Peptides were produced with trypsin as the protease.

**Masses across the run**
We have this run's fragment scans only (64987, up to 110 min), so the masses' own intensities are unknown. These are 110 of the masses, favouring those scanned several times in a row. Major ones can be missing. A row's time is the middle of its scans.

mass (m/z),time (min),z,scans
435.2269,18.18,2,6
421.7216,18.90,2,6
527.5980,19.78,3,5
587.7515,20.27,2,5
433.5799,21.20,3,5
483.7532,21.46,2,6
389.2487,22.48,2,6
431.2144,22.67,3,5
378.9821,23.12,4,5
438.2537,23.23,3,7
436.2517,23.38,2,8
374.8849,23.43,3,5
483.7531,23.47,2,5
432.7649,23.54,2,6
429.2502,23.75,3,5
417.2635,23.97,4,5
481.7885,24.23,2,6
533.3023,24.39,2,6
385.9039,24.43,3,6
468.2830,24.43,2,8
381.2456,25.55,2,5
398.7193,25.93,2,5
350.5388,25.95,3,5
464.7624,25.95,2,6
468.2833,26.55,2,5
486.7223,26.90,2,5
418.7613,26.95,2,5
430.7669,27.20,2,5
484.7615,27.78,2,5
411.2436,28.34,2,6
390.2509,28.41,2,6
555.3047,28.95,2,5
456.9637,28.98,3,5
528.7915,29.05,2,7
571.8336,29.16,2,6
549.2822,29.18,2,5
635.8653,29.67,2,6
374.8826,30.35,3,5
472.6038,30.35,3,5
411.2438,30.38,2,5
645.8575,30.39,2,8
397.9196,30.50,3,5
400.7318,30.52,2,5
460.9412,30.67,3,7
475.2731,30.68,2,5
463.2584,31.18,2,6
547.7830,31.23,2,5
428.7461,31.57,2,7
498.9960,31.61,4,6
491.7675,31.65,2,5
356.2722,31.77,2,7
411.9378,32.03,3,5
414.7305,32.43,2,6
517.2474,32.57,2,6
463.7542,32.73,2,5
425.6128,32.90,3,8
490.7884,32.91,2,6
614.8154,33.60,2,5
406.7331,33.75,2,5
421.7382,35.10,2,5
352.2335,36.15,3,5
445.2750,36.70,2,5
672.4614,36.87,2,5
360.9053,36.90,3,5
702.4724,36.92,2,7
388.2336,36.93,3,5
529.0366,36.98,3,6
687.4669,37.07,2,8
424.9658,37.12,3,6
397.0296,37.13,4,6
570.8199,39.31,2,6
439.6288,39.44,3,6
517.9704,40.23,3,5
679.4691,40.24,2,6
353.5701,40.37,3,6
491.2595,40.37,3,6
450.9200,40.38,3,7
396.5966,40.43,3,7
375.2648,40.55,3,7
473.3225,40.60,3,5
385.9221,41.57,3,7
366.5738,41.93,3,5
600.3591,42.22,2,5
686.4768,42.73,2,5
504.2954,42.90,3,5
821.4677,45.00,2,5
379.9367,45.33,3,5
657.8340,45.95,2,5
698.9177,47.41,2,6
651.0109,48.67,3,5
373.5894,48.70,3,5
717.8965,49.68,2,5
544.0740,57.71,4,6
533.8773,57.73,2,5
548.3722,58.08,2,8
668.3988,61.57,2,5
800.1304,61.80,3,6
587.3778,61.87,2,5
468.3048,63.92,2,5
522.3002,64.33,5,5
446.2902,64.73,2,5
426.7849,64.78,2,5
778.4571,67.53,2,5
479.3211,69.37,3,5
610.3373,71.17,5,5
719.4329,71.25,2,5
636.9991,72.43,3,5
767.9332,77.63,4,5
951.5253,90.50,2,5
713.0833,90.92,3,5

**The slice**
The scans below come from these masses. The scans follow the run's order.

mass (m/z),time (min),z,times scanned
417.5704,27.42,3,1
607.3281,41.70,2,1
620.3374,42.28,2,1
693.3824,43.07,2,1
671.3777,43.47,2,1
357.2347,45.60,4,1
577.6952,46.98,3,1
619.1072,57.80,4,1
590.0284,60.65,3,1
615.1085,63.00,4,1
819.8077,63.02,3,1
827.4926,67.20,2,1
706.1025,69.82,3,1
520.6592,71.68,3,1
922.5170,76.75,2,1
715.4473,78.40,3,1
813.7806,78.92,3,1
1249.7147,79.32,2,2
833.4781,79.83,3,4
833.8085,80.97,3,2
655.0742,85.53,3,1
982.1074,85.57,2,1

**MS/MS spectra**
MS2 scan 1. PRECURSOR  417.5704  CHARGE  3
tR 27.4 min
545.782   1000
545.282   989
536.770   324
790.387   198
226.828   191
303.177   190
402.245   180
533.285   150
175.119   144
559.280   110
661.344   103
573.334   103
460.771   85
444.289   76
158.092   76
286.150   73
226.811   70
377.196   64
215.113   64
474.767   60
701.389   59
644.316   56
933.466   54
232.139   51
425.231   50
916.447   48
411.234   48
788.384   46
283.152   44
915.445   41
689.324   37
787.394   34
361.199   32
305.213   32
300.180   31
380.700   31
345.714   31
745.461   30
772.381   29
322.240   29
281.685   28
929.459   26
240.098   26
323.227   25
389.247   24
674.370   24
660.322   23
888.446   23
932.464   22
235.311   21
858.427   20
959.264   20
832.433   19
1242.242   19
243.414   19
ID: [TMTpro]-REQMVAGR
Estimated confidence: confident, 99%
Next best: none
Fragment assignments: y7 790.39 | y3 303.18 | y4 402.25 | y5 533.29 | y1 175.12 | y6 661.34 | b2-NH3 573.33 | y1-NH3 158.09 | y3-NH3 286.15 | y2-NH3 215.11 | b5++ 474.77 | b3-NH3 701.39 | y6-NH3 644.32 | y2 232.14 | b4++ 425.23 | tag ion 305.21 | y7-H2O 772.38 | b4-NH3 832.43

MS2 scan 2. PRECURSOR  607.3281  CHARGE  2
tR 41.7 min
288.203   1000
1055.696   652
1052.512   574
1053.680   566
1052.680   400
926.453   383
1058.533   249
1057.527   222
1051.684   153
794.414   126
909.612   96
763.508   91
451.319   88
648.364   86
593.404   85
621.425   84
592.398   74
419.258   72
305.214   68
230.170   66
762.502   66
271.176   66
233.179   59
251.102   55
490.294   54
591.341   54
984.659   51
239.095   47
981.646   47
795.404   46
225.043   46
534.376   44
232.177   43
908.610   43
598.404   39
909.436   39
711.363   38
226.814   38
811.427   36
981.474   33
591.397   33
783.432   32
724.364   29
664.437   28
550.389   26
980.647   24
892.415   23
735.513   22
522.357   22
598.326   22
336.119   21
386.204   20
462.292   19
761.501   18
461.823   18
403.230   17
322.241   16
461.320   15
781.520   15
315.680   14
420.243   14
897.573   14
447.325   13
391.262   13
ID: [TMTpro]-NATGYDLR
Estimated confidence: confident, 99%
Next best: none
Fragment assignments: y2 288.20 | b6 926.45 | b4 648.36 | b1 419.26 | tag ion 305.21 | y2-NH3 271.18 | b2 490.29 | b3 591.34 | y7 795.40 | b5 811.43 | a5 783.43 | y6 724.36 | p-H2O++ 598.33 | int. GYD 336.12 | y3-NH3 386.20 | y3 403.23 | a1 391.26

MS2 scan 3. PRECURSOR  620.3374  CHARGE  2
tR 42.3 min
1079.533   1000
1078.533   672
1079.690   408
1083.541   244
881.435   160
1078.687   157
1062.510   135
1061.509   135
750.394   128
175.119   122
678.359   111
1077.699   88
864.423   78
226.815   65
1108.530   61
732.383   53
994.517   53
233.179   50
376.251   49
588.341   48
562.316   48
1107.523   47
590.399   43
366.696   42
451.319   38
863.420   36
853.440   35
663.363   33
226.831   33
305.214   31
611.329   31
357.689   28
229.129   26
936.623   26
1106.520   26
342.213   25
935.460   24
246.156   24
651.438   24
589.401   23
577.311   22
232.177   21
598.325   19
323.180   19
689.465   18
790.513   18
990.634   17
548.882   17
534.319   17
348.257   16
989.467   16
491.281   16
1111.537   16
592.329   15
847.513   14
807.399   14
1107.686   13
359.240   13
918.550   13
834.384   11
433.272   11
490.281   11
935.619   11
ID: [TMTpro]-AGQ[Deamidated]TSMIAR
Estimated confidence: confident, 99%
Next best: none
Fragment assignments: b6 881.44 | b5 750.39 | y1 175.12 | y6 678.36 | y8 864.42 | b5-H2O 732.38 | b7 994.52 | b1 376.25 | b3 562.32 | b6-H2O 863.42 | a6 853.44 | b4 663.36 | tag ion 305.21 | p-H2O++ 611.33 | y2-NH3 229.13 | y3-NH3 342.21 | y2 246.16 | y5 577.31 | a3 534.32 | a1 348.26 | y7 807.40 | y3 359.24 | b2 433.27 | y4 490.28

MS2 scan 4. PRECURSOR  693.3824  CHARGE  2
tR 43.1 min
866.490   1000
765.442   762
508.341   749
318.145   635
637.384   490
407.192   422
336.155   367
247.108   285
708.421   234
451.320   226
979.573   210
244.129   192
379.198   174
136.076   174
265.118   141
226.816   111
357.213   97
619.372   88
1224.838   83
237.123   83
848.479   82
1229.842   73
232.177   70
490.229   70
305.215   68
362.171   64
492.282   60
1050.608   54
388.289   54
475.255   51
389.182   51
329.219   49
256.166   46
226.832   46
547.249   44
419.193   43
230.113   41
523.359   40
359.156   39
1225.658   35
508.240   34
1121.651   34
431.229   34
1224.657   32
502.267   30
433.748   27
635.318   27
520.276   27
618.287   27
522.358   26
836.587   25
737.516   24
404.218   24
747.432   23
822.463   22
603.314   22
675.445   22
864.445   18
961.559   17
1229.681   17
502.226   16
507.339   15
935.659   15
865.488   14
ID: YTAAITGAEGK[TMTpro]
Estimated confidence: confident, 99%
Next best: none
Fragment assignments: y6 866.49 | y5 765.44 | y2 508.34 | b3-H2O 318.15 | y3 637.38 | b4 407.19 | b3 336.16 | b2-H2O 247.11 | y4 708.42 | y1 451.32 | y7 979.57 | int. TAA 244.13 | a4 379.20 | immonium Y 136.08 | b2 265.12 | int. TAAI 357.21 | y3-H2O 619.37 | a2 237.12 | y6-H2O 848.48 | tag ion 305.22 | a5 492.28 | y8 1050.61 | b4-H2O 389.18 | int. AAI 256.17 | int. TGA 230.11 | int. TGAE 359.16 | y9 1121.65 | b5-H2O 502.27 | y6++ 433.75 | b5 520.28 | y5-H2O 747.43 | b6-H2O 603.31 | y7-H2O 961.56

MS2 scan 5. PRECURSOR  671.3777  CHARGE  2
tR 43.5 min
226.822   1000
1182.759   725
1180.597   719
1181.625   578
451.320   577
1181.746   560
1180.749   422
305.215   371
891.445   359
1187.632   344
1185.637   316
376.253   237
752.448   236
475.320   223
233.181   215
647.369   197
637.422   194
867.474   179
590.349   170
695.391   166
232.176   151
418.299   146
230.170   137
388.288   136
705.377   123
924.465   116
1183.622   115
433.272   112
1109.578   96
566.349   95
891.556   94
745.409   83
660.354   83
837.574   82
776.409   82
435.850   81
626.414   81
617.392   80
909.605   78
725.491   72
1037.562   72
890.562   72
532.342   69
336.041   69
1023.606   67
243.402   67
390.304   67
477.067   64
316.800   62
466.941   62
ID: [TMTpro]-VEGDADK[TMTpro]
Estimated confidence: tentative, 50%
Next best: none
Fragment assignments: y1 451.32 | tag ion 305.22 | b6 891.45 | b3 590.35 | b4 705.38 | y2 566.35 | b5 776.41

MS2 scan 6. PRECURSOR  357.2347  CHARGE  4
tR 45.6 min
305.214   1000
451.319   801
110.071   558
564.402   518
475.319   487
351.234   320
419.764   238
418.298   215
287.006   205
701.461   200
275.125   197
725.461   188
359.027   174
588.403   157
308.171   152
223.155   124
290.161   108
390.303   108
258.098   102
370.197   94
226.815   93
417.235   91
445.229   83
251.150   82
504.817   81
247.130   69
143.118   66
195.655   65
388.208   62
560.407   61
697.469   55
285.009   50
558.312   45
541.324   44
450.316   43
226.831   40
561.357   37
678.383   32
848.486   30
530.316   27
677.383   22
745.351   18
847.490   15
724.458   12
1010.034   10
ID: [TMTpro]-LGIHHIK[TMTpro]
Estimated confidence: confident, 99%
Next best: none
Fragment assignments: tag ion 305.21 | y1 451.32 | immonium H 110.07 | y2 564.40 | b2 475.32 | y3++ 351.23 | y4++ 419.76 | b1 418.30 | y3 701.46 | int. HH 275.13 | b4 725.46 | b3 588.40 | int. GIH 308.17 | int. IH-CO 223.16 | a1 390.30 | int. GIHH 445.23 | int. IH 251.15 | y6++ 504.82 | int. HH-CO 247.13 | int. IHH 388.21 | a3 560.41 | a4 697.47

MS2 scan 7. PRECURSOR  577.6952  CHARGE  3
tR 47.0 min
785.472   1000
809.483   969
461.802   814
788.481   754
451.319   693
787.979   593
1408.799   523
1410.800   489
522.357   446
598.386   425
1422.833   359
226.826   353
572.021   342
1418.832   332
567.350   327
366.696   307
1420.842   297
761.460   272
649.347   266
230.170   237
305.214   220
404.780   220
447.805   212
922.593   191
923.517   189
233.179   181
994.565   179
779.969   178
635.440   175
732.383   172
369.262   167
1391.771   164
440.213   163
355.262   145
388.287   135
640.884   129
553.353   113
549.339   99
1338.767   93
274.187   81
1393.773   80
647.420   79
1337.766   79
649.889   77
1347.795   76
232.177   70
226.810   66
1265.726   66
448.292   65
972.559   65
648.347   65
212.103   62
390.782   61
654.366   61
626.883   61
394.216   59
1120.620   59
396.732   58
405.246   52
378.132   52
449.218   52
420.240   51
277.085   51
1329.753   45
ID: [TMTpro]-K[TMTpro]ANPNFK[TMTpro]
Estimated confidence: confident, 99%
Next best: none
Fragment assignments: y4 809.48 | b3++ 461.80 | y1 451.32 | y2 598.39 | p-NH3+++ 572.02 | b5++ 567.35 | tag ion 305.21 | b2++ 404.78 | b3 922.59 | y5 923.52 | y6 994.57 | b1++ 369.26 | b6++ 640.88 | y4-NH3++ 396.73 | y4++ 405.25

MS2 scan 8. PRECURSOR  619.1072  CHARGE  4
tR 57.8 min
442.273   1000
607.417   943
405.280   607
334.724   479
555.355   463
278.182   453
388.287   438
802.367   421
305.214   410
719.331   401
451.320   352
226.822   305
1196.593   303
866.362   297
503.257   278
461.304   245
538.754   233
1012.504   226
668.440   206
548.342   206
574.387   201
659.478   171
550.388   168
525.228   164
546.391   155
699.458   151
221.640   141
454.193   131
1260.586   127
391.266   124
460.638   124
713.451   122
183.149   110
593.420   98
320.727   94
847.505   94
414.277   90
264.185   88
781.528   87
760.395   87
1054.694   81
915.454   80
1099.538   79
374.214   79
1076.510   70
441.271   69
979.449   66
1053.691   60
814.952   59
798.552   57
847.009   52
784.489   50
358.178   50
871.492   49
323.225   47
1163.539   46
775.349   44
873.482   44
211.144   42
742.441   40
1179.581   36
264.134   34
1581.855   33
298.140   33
ID: [TMTpro]-HILLK[TMTpro]PSPIM[Oxidation]TDEQAR
Estimated confidence: confident, 99%
Next best: none
Fragment assignments: b1 442.27 | b5++ 607.42 | b5+++ 405.28 | b3++ 334.72 | b2 555.36 | b2++ 278.18 | y7-CH4SO 802.37 | tag ion 305.21 | y6 719.33 | y11-CH4SO 1196.59 | y7 866.36 | y4 503.26 | y9++ 538.75 | y9-CH4SO 1012.50 | b3 668.44 | int. LLK[TMTpro] 659.48 | int. LK[TMTpro] 546.39 | b7++ 699.46 | b1++ 221.64 | y11 1260.59 | b4++ 391.27 | int. PI-CO 183.15 | a1 414.28 | b4 781.53 | y8-CH4SO 915.45 | y10-CH4SO 1099.54 | y3 374.21 | y9 1076.51 | y8 979.45 | int. PIM[Oxidation] 358.18 | y10 1163.54 | int. PI 211.14

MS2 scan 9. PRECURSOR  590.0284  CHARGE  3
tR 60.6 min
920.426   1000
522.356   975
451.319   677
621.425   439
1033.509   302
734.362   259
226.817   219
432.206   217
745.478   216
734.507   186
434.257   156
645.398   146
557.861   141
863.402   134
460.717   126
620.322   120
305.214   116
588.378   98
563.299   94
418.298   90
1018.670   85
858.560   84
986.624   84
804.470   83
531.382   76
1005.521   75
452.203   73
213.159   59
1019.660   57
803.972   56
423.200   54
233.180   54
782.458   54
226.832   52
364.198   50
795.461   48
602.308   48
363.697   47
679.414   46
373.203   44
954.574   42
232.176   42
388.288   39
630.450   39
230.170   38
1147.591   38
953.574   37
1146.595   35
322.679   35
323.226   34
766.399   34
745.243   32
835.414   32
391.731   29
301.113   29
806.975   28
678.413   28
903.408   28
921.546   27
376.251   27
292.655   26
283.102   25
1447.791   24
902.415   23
ID: [TMTpro]-LLVDIQHGHK[TMTpro]
Estimated confidence: confident, 99%
Next best: none
Fragment assignments: y1 451.32 | b4 745.48 | y3 645.40 | tag ion 305.21 | y2 588.38 | b1 418.30 | b5 858.56 | b6 986.62 | b2 531.38 | y4 782.46 | b3 630.45 | y4++ 391.73
Apparently also in the isolation window: [TMTpro]-EEGNEGILVAK[TMTpro], 3+, precursor 589.68. Ions: y2 522.36 | b2 563.30 | b3 620.32 | y3 621.43 | b4 734.36 | y4 734.51 | b5 863.40 | b6 920.43 | b7 1033.51 | b8 1146.60

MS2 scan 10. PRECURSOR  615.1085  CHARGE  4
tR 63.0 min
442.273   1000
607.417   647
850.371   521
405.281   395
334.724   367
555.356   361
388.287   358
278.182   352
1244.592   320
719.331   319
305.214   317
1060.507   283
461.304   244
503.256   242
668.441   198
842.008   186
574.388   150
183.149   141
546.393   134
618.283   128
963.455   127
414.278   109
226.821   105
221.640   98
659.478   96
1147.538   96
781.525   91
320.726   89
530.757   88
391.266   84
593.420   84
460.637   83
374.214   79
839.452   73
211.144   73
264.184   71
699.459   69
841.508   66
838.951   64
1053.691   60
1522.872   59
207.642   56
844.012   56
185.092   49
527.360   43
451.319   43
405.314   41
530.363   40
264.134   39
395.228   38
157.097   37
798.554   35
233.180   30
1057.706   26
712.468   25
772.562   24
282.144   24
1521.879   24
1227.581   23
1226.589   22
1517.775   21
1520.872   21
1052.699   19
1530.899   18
Compared with scan 8, this peptide measures about 15.99 Da lighter. Recurring here: scan 8's b4, b4++, b5++, b5+++, b7++, y3, y4 and y6. Moved by the same mass, divided by the ion's charge: scan 8's y7 to 850.37, y8 to 963.46, y9 to 1060.51, y9++ to 530.76, y10 to 1147.54.
ID: [TMTpro]-HILLK[TMTpro]PSPIMTDEQAR
Estimated confidence: confident, 99%
Next best: none
Fragment assignments: b1 442.27 | b5++ 607.42 | y7 850.37 | b5+++ 405.28 | b3++ 334.72 | b2 555.36 | b2++ 278.18 | y11 1244.59 | y6 719.33 | tag ion 305.21 | y9 1060.51 | y4 503.26 | b3 668.44 | int. PI-CO 183.15 | int. LK[TMTpro] 546.39 | y5 618.28 | y8 963.46 | a1 414.28 | b1++ 221.64 | int. LLK[TMTpro] 659.48 | y10 1147.54 | b4 781.53 | y9++ 530.76 | b4++ 391.27 | y3 374.21 | y12++ isotope 839.45 | int. PI 211.14 | b7++ 699.46 | y12++ 838.95 | int. PS 185.09 | a2 527.36 | int. K[TMTpro]P 530.36 | int. PSP-H2O 264.13 | int. PSPI 395.23 | int. PS-CO 157.10 | int. ILLK[TMTpro] 772.56 | int. PSP 282.14 | y11-H2O 1226.59

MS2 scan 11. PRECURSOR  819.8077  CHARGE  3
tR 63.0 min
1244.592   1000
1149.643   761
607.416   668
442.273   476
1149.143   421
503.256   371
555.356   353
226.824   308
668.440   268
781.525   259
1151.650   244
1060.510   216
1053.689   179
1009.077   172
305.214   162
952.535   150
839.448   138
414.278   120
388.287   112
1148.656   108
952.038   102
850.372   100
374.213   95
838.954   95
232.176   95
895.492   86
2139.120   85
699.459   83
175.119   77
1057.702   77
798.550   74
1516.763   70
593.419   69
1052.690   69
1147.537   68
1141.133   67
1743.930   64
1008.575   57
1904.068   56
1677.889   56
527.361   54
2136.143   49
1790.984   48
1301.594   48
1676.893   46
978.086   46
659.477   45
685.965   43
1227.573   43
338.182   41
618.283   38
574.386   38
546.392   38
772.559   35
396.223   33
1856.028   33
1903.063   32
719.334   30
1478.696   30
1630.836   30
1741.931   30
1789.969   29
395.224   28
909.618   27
Same neutral mass as scan 10, at another charge and at about the same time. Recurring here: that scan's y4, y5, y6, y7, y9, y10, y11 and y12++.
ID: [TMTpro]-HILLK[TMTpro]PSPIMTDEQAR
Estimated confidence: confident, 99%
Next best: none
Fragment assignments: y11 1244.59 | b5++ 607.42 | b1 442.27 | y4 503.26 | b2 555.36 | b3 668.44 | b4 781.53 | y9 1060.51 | tag ion 305.21 | y14++ isotope 952.54 | y12++ isotope 839.45 | a1 414.28 | y14++ 952.04 | y7 850.37 | y3 374.21 | y12++ 838.95 | y13++ 895.49 | b7++ 699.46 | y1 175.12 | y10 1147.54 | y15++ 1008.58 | y14 isotope 1904.07 | y12 isotope 1677.89 | a2 527.36 | y13 isotope 1790.98 | y12 1676.89 | b12++ 978.09 | int. LLK[TMTpro] 659.48 | y11-NH3 1227.57 | y5 618.28 | int. LK[TMTpro] 546.39 | int. ILLK[TMTpro] 772.56 | y14 1903.06 | y6 719.33 | y13 1789.97

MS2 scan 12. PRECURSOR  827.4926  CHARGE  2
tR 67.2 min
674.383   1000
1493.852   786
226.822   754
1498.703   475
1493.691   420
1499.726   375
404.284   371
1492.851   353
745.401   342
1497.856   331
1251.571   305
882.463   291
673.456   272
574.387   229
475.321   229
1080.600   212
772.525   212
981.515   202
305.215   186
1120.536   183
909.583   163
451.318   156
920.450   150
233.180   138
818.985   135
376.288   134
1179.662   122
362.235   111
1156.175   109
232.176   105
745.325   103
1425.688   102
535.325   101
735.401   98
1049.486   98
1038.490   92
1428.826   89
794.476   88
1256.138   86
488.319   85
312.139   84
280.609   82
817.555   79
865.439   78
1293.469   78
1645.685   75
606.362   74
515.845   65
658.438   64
ID: [TMTpro]-GLVVVHPMTALGR
Estimated confidence: confident, 99%
Next best: none
Fragment assignments: y7 745.40 | y8 882.46 | b4 673.46 | b3 574.39 | b2 475.32 | y10 1080.60 | b5 772.53 | tag ion 305.22 | b6 909.58 | p-NH3++ 818.99 | y11 1179.66 | b1 362.24 | y8-NH3 865.44
Apparently also in the isolation window: [TMTpro]-VMAEMDGETIVR, 2+, precursor 827.93. Ions: y4 488.32 | b2 535.33 | b3 606.36 | y6 674.38 | b4 735.40 | y8 920.45 | b7 1038.49 | y9 1049.49 | y10 1120.54 | y11 1251.57

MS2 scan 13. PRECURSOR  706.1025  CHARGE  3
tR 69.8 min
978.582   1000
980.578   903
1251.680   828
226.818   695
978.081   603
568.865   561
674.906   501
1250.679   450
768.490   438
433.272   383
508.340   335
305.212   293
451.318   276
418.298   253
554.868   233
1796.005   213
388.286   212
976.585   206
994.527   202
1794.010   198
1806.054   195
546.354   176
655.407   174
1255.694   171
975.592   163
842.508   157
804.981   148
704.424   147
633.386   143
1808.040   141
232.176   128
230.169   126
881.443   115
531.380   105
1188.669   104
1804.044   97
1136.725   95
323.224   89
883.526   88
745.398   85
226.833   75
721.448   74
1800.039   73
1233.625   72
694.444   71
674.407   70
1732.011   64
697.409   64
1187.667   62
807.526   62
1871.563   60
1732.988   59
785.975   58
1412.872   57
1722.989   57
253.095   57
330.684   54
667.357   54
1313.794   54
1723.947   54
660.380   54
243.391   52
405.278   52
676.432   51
ID: [TMTpro]-QLSAK[TMTpro]PDLFGK[TMTpro]
Estimated confidence: confident, 99%
Next best: none
Fragment assignments: y6 980.58 | b5++ 568.87 | b7++ 674.91 | y4 768.49 | b1 433.27 | y2 508.34 | tag ion 305.21 | y1 451.32 | b2 546.35 | y3 655.41 | y10++ 842.51 | b9++ 804.98 | b4 704.42 | b3 633.39 | b5 1136.73 | y5 883.53 | y9++ 785.98 | y7 1412.87 | a1 405.28 | a4 676.43
Apparently also in the isolation window: [TMTpro]-LIYLGAGTSGR, 2+, precursor 706.41. Ions: b2 531.38 | b3 694.44 | b4 807.53 | y9 881.44 | y10 994.53

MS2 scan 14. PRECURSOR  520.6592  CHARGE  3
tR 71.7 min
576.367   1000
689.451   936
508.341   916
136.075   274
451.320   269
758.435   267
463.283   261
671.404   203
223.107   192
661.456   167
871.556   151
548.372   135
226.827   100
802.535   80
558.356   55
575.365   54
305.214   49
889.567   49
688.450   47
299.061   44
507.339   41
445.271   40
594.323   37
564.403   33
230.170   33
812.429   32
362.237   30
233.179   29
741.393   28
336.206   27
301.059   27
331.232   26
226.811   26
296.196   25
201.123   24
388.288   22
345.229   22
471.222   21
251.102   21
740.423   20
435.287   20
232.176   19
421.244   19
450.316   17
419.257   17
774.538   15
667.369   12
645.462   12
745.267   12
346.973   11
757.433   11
ID: [TMTpro]-GTLLISYGK[TMTpro]
Estimated confidence: confident, 99%
Next best: none
Fragment assignments: b3 576.37 | b4 689.45 | y2 508.34 | immonium Y 136.08 | y1 451.32 | y4 758.44 | b2 463.28 | y3 671.40 | int. SY-CO 223.11 | a4 661.46 | b6-H2O 871.56 | a3 548.37 | b5 802.54 | b3-H2O 558.36 | tag ion 305.21 | b6 889.57 | b2-H2O 445.27 | b1 362.24 | y3++ 336.21 | int. IS 201.12 | int. SY 251.10 | y4-H2O 740.42 | a2 435.29 | a5 774.54

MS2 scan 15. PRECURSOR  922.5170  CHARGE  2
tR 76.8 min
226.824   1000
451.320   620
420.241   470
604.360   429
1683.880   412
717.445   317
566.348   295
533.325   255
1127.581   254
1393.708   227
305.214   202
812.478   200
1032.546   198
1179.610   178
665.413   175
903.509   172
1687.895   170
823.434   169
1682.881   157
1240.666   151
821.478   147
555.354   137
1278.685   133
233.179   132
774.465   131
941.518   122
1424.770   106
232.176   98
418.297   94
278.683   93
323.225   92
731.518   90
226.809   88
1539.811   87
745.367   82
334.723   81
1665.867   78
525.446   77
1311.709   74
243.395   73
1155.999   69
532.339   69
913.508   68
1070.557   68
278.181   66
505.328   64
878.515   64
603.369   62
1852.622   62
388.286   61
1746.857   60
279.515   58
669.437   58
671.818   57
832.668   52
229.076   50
ID: [TMTpro]-DIALGEEFVN[Deamidated]K[TMTpro]
Estimated confidence: confident, 99%
Next best: none
Fragment assignments: y1 451.32 | b1 420.24 | b3 604.36 | b4 717.45 | y2 566.35 | b2 533.33 | y7 1127.58 | b10 1393.71 | tag ion 305.21 | y4 812.48 | b7 1032.55 | b8 1179.61 | y3 665.41 | b6 903.51 | y8 1240.67 | b9 1278.69 | b5 774.47 | y5 941.52 | y10 1424.77 | y9 1311.71 | p-H2O++ 913.51 | y6 1070.56 | a2 505.33

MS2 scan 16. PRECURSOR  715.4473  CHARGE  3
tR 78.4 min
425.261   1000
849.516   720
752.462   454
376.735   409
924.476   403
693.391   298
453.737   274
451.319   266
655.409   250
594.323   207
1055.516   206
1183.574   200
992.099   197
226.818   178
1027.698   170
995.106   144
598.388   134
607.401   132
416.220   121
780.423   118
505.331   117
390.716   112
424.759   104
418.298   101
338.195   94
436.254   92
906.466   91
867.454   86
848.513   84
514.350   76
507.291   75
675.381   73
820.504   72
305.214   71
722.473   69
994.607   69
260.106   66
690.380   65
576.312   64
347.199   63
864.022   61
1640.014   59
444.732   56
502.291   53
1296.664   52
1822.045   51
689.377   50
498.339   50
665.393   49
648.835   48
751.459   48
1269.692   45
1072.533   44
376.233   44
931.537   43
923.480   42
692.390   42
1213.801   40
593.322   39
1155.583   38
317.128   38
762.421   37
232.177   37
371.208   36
ID: [TMTpro]-LSPLTDSVPK[TMTpro]PLLR
Estimated confidence: fairly confident, 90%
Next best: none
Fragment assignments: y6 1027.70 | y8++ 607.40 | b2 505.33 | b1 418.30 | y6++ 514.35 | y12++ 820.50 | tag ion 305.21 | y13++ 864.02 | y12 1640.01 | y4 498.34 | b6 931.54 | y8 1213.80
Apparently also in the isolation window: [TMTpro]-MASVSSGMQLPPGFK[TMTpro], 3+, precursor 715.73. Ions: y1 451.32 | b2 507.29 | b3 594.32 | y2 598.39 | y3 655.41 | b4 693.39 | y4 752.46 | b5 780.42 | y5 849.52 | b6 867.45 | b7 924.48 | b8 1055.52 | b9 1183.57 | b10 1296.66

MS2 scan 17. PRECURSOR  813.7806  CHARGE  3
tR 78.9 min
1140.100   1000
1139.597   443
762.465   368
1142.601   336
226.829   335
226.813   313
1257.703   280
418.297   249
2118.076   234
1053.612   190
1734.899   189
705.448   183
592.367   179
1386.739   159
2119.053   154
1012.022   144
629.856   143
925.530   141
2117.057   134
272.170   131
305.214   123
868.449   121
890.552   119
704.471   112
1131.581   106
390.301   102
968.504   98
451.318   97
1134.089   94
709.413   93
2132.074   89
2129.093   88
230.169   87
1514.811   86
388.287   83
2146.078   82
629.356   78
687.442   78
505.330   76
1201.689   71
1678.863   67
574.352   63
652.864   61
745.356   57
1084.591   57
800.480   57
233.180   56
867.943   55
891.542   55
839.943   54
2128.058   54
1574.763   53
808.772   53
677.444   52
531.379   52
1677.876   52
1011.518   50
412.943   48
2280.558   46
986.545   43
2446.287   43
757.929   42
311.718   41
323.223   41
ID: [TMTpro]-LSSIGYQEGFYWK[TMTpro]PR
Estimated confidence: confident, 99%
Next best: none
Fragment assignments: b5 762.47 | y7 1257.70 | b1 418.30 | y5 1053.61 | y11 1734.90 | b4 705.45 | b3 592.37 | b10 1386.74 | b6 925.53 | y2 272.17 | tag ion 305.21 | y4 890.55 | y3 704.47 | a1 390.30 | y9 1514.81 | y7++ 629.36 | b4-H2O 687.44 | b2 505.33 | b3-H2O 574.35 | b13++ 1084.59 | y11++ 867.94 | y10 1677.88 | y14++ 1011.52

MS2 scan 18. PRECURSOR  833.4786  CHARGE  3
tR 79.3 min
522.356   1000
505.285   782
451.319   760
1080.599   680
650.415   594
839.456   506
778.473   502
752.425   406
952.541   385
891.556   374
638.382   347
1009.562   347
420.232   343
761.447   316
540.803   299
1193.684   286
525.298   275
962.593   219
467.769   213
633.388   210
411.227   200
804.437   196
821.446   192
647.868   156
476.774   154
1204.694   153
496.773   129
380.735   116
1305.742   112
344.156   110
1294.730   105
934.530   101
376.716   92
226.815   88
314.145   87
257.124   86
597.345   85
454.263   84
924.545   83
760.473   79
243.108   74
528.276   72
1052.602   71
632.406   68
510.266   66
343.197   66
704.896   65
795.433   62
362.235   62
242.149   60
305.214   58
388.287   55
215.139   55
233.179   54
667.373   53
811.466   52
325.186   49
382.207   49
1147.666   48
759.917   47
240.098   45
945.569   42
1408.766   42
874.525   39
ID: [TMTpro]-GYINSLGALTGGQALQQAK[TMTpro]
Estimated confidence: confident, 99%
Next best: none
Fragment assignments: y2 522.36 | y1 451.32 | b8 1080.60 | y3 650.42 | b5 839.46 | y4 778.47 | b4 752.43 | b6 952.54 | y5 891.56 | b3 638.38 | b7 1009.56 | y4-NH3 761.45 | b9 1193.68 | b2 525.30 | y6 962.59 | y3-NH3 633.39 | b5-H2O 821.45 | y9 1204.69 | y10 1305.74 | int. TGGQ 344.16 | b10 1294.73 | b6-H2O 934.53 | int. GGQA 314.15 | int. QQ 257.12 | a6 924.55 | int. GGQ 243.11 | a8 1052.60 | y3-H2O 632.41 | int. GALT 343.20 | b1 362.24 | int. LQ 242.15 | tag ion 305.21 | int. LT 215.14 | a5 811.47 | y8 1147.67 | y6-NH3 945.57 | b12 1408.77 | y5-NH3 874.53

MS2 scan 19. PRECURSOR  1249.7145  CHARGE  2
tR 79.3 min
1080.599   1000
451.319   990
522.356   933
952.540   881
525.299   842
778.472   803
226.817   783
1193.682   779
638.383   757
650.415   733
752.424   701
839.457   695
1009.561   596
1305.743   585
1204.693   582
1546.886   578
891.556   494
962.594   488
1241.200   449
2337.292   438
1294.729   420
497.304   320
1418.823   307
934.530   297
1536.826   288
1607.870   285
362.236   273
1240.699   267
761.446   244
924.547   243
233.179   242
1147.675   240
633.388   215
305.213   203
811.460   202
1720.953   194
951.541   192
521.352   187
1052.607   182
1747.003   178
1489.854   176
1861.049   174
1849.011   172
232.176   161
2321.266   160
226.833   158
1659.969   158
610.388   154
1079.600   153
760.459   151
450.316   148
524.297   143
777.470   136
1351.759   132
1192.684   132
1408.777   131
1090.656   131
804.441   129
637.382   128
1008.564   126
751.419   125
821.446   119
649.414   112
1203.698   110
The same neutral mass as scan 18, at another charge and at about the same time. Recurring here: that scan's y2, y3, y4, y5, y6, y8, y9 and y10.
ID: [TMTpro]-GYINSLGALTGGQALQQAK[TMTpro]
Estimated confidence: confident, 99%
Next best: none
Fragment assignments: b8 1080.60 | y1 451.32 | y2 522.36 | b6 952.54 | b2 525.30 | y4 778.47 | b9 1193.68 | b3 638.38 | y3 650.42 | b4 752.42 | b5 839.46 | b7 1009.56 | y10 1305.74 | y9 1204.69 | y13 1546.89 | y5 891.56 | y6 962.59 | p-NH3++ 1241.20 | b10 1294.73 | a2 497.30 | y11 1418.82 | b6-H2O 934.53 | b13 1536.83 | b14 1607.87 | b1 362.24 | p-H2O++ 1240.70 | y4-NH3 761.45 | a6 924.55 | y8 1147.68 | y3-NH3 633.39 | tag ion 305.21 | a5 811.46 | b15 1720.95 | a8 1052.61 | y15 1747.00 | y12 1489.85 | y16 1861.05 | b16 1849.01 | y14 1659.97 | a3 610.39 | y4-H2O 760.46 | b11 1351.76 | b12 1408.78 | y7 1090.66 | b5-H2O 821.45

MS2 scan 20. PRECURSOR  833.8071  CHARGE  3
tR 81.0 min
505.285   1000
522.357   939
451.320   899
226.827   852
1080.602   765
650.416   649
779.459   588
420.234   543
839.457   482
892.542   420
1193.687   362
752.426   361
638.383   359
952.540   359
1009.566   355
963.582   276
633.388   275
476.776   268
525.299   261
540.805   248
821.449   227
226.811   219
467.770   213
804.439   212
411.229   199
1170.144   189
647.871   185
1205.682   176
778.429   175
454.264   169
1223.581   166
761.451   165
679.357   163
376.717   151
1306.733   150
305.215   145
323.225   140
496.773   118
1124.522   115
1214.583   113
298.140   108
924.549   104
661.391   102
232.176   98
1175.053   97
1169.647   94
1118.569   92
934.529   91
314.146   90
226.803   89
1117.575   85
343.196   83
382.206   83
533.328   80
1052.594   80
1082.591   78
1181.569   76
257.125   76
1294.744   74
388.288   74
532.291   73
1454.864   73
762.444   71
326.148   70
Against scan 19, the neutral mass is about 0.99 Da heavier. Shared peaks include that scan's b6, b7, b8, b9, b10, y1, y2 and y3. Shifted by that mass: that scan's y4 to 779.46, y5 to 892.54, y6 to 963.58, y9 to 1205.68, y10 to 1306.73.
ID: [TMTpro]-GYINSLGALTGGQALQ[Deamidated]QAK[TMTpro]
Estimated confidence: confident, 98%
Next best: none
Fragment assignments: y2 522.36 | y1 451.32 | b8 1080.60 | y3 650.42 | y4 779.46 | b5 839.46 | y5 892.54 | b9 1193.69 | b4 752.43 | b3 638.38 | b6 952.54 | b7 1009.57 | y6 963.58 | y3-NH3 633.39 | b2 525.30 | b5-H2O 821.45 | y9 1205.68 | y4-H2O 761.45 | y10 1306.73 | tag ion 305.22 | a6 924.55 | b6-H2O 934.53 | int. GGQA 314.15 | int. GALT 343.20 | int. GQA 257.13 | b10 1294.74

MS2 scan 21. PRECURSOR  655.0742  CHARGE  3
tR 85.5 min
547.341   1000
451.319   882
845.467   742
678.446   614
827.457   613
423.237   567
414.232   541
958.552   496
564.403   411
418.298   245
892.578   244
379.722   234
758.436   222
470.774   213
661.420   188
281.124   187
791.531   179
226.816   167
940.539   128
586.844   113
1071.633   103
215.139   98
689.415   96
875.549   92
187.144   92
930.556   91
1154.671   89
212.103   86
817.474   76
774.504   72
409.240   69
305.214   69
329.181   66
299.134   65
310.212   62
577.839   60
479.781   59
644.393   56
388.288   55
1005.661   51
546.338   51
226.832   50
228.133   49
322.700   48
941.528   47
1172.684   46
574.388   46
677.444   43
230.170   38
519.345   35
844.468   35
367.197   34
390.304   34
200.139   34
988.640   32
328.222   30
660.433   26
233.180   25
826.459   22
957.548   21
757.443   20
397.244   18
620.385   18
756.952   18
ID: [TMTpro]-IEPNSLITLNLK[TMTpro]
Estimated confidence: confident, 99%
Next best: none
Fragment assignments: b2 547.34 | y1 451.32 | b5 845.47 | y3 678.45 | b5-H2O 827.46 | b6 958.55 | y2 564.40 | b1 418.30 | y5 892.58 | b4 758.44 | y3-NH3 661.42 | int. PNS-H2O 281.12 | y4 791.53 | b6-H2O 940.54 | b7 1071.63 | int. IT 215.14 | y5-NH3 875.55 | int. IT-CO 187.14 | a6 930.56 | b8-H2O 1154.67 | int. PN 212.10 | a5 817.47 | y4-NH3 774.50 | tag ion 305.21 | int. TLN 329.18 | int. PNS 299.13 | int. LIT-H2O 310.21 | b3 644.39 | y6 1005.66 | int. LN 228.13 | b6-NH3 941.53 | b8 1172.68 | a2 519.35 | a1 390.30 | int. LN-CO 200.14 | y6-NH3 988.64 | int. LIT 328.22 | y3-H2O 660.43

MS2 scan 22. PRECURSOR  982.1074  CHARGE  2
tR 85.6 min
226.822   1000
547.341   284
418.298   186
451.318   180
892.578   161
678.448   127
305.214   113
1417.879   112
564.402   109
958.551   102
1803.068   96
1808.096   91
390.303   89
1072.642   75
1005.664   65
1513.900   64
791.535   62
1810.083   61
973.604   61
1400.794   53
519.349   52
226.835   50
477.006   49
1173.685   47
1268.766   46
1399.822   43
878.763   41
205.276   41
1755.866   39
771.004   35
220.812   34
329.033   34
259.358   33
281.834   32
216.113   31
Same neutral mass as scan 21, in a different charge state and at about the same time. Shared peaks include that scan's b2, b6, y1, y2, y3, y4, y5 and y6.
ID: [TMTpro]-IEPNSLITLNLK[TMTpro]
Estimated confidence: confident, 99%
Next best: none
Fragment assignments: b2 547.34 | b1 418.30 | y1 451.32 | y5 892.58 | y3 678.45 | tag ion 305.21 | y2 564.40 | b6 958.55 | a1 390.30 | y6 1005.66 | y4 791.54 | p-NH3++ 973.60 | a2 519.35 | b10 1399.82

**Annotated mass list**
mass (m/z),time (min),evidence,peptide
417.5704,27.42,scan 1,[TMTpro]-REQMVAGR
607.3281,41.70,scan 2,[TMTpro]-NATGYDLR
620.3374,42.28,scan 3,[TMTpro]-AGQ[Deamidated]TSMIAR
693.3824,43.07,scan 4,YTAAITGAEGK[TMTpro]
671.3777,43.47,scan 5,[TMTpro]-VEGDADK[TMTpro] (uncertain)
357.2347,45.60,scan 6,[TMTpro]-LGIHHIK[TMTpro]
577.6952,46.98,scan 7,[TMTpro]-K[TMTpro]ANPNFK[TMTpro]
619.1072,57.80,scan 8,[TMTpro]-HILLK[TMTpro]PSPIM[Oxidation]TDEQAR
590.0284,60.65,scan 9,[TMTpro]-LLVDIQHGHK[TMTpro]
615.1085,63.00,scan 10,[TMTpro]-HILLK[TMTpro]PSPIMTDEQAR
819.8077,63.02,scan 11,[TMTpro]-HILLK[TMTpro]PSPIMTDEQAR
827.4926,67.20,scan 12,[TMTpro]-GLVVVHPMTALGR
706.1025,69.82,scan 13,[TMTpro]-QLSAK[TMTpro]PDLFGK[TMTpro]
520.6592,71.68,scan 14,[TMTpro]-GTLLISYGK[TMTpro]
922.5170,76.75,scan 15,[TMTpro]-DIALGEEFVN[Deamidated]K[TMTpro]
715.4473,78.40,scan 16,[TMTpro]-LSPLTDSVPK[TMTpro]PLLR
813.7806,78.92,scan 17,[TMTpro]-LSSIGYQEGFYWK[TMTpro]PR
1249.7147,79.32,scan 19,[TMTpro]-GYINSLGALTGGQALQQAK[TMTpro]
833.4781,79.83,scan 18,[TMTpro]-GYINSLGALTGGQALQQAK[TMTpro]
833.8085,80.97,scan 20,[TMTpro]-GYINSLGALTGGQALQ[Deamidated]QAK[TMTpro]
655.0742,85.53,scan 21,[TMTpro]-IEPNSLITLNLK[TMTpro]
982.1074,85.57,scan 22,[TMTpro]-IEPNSLITLNLK[TMTpro]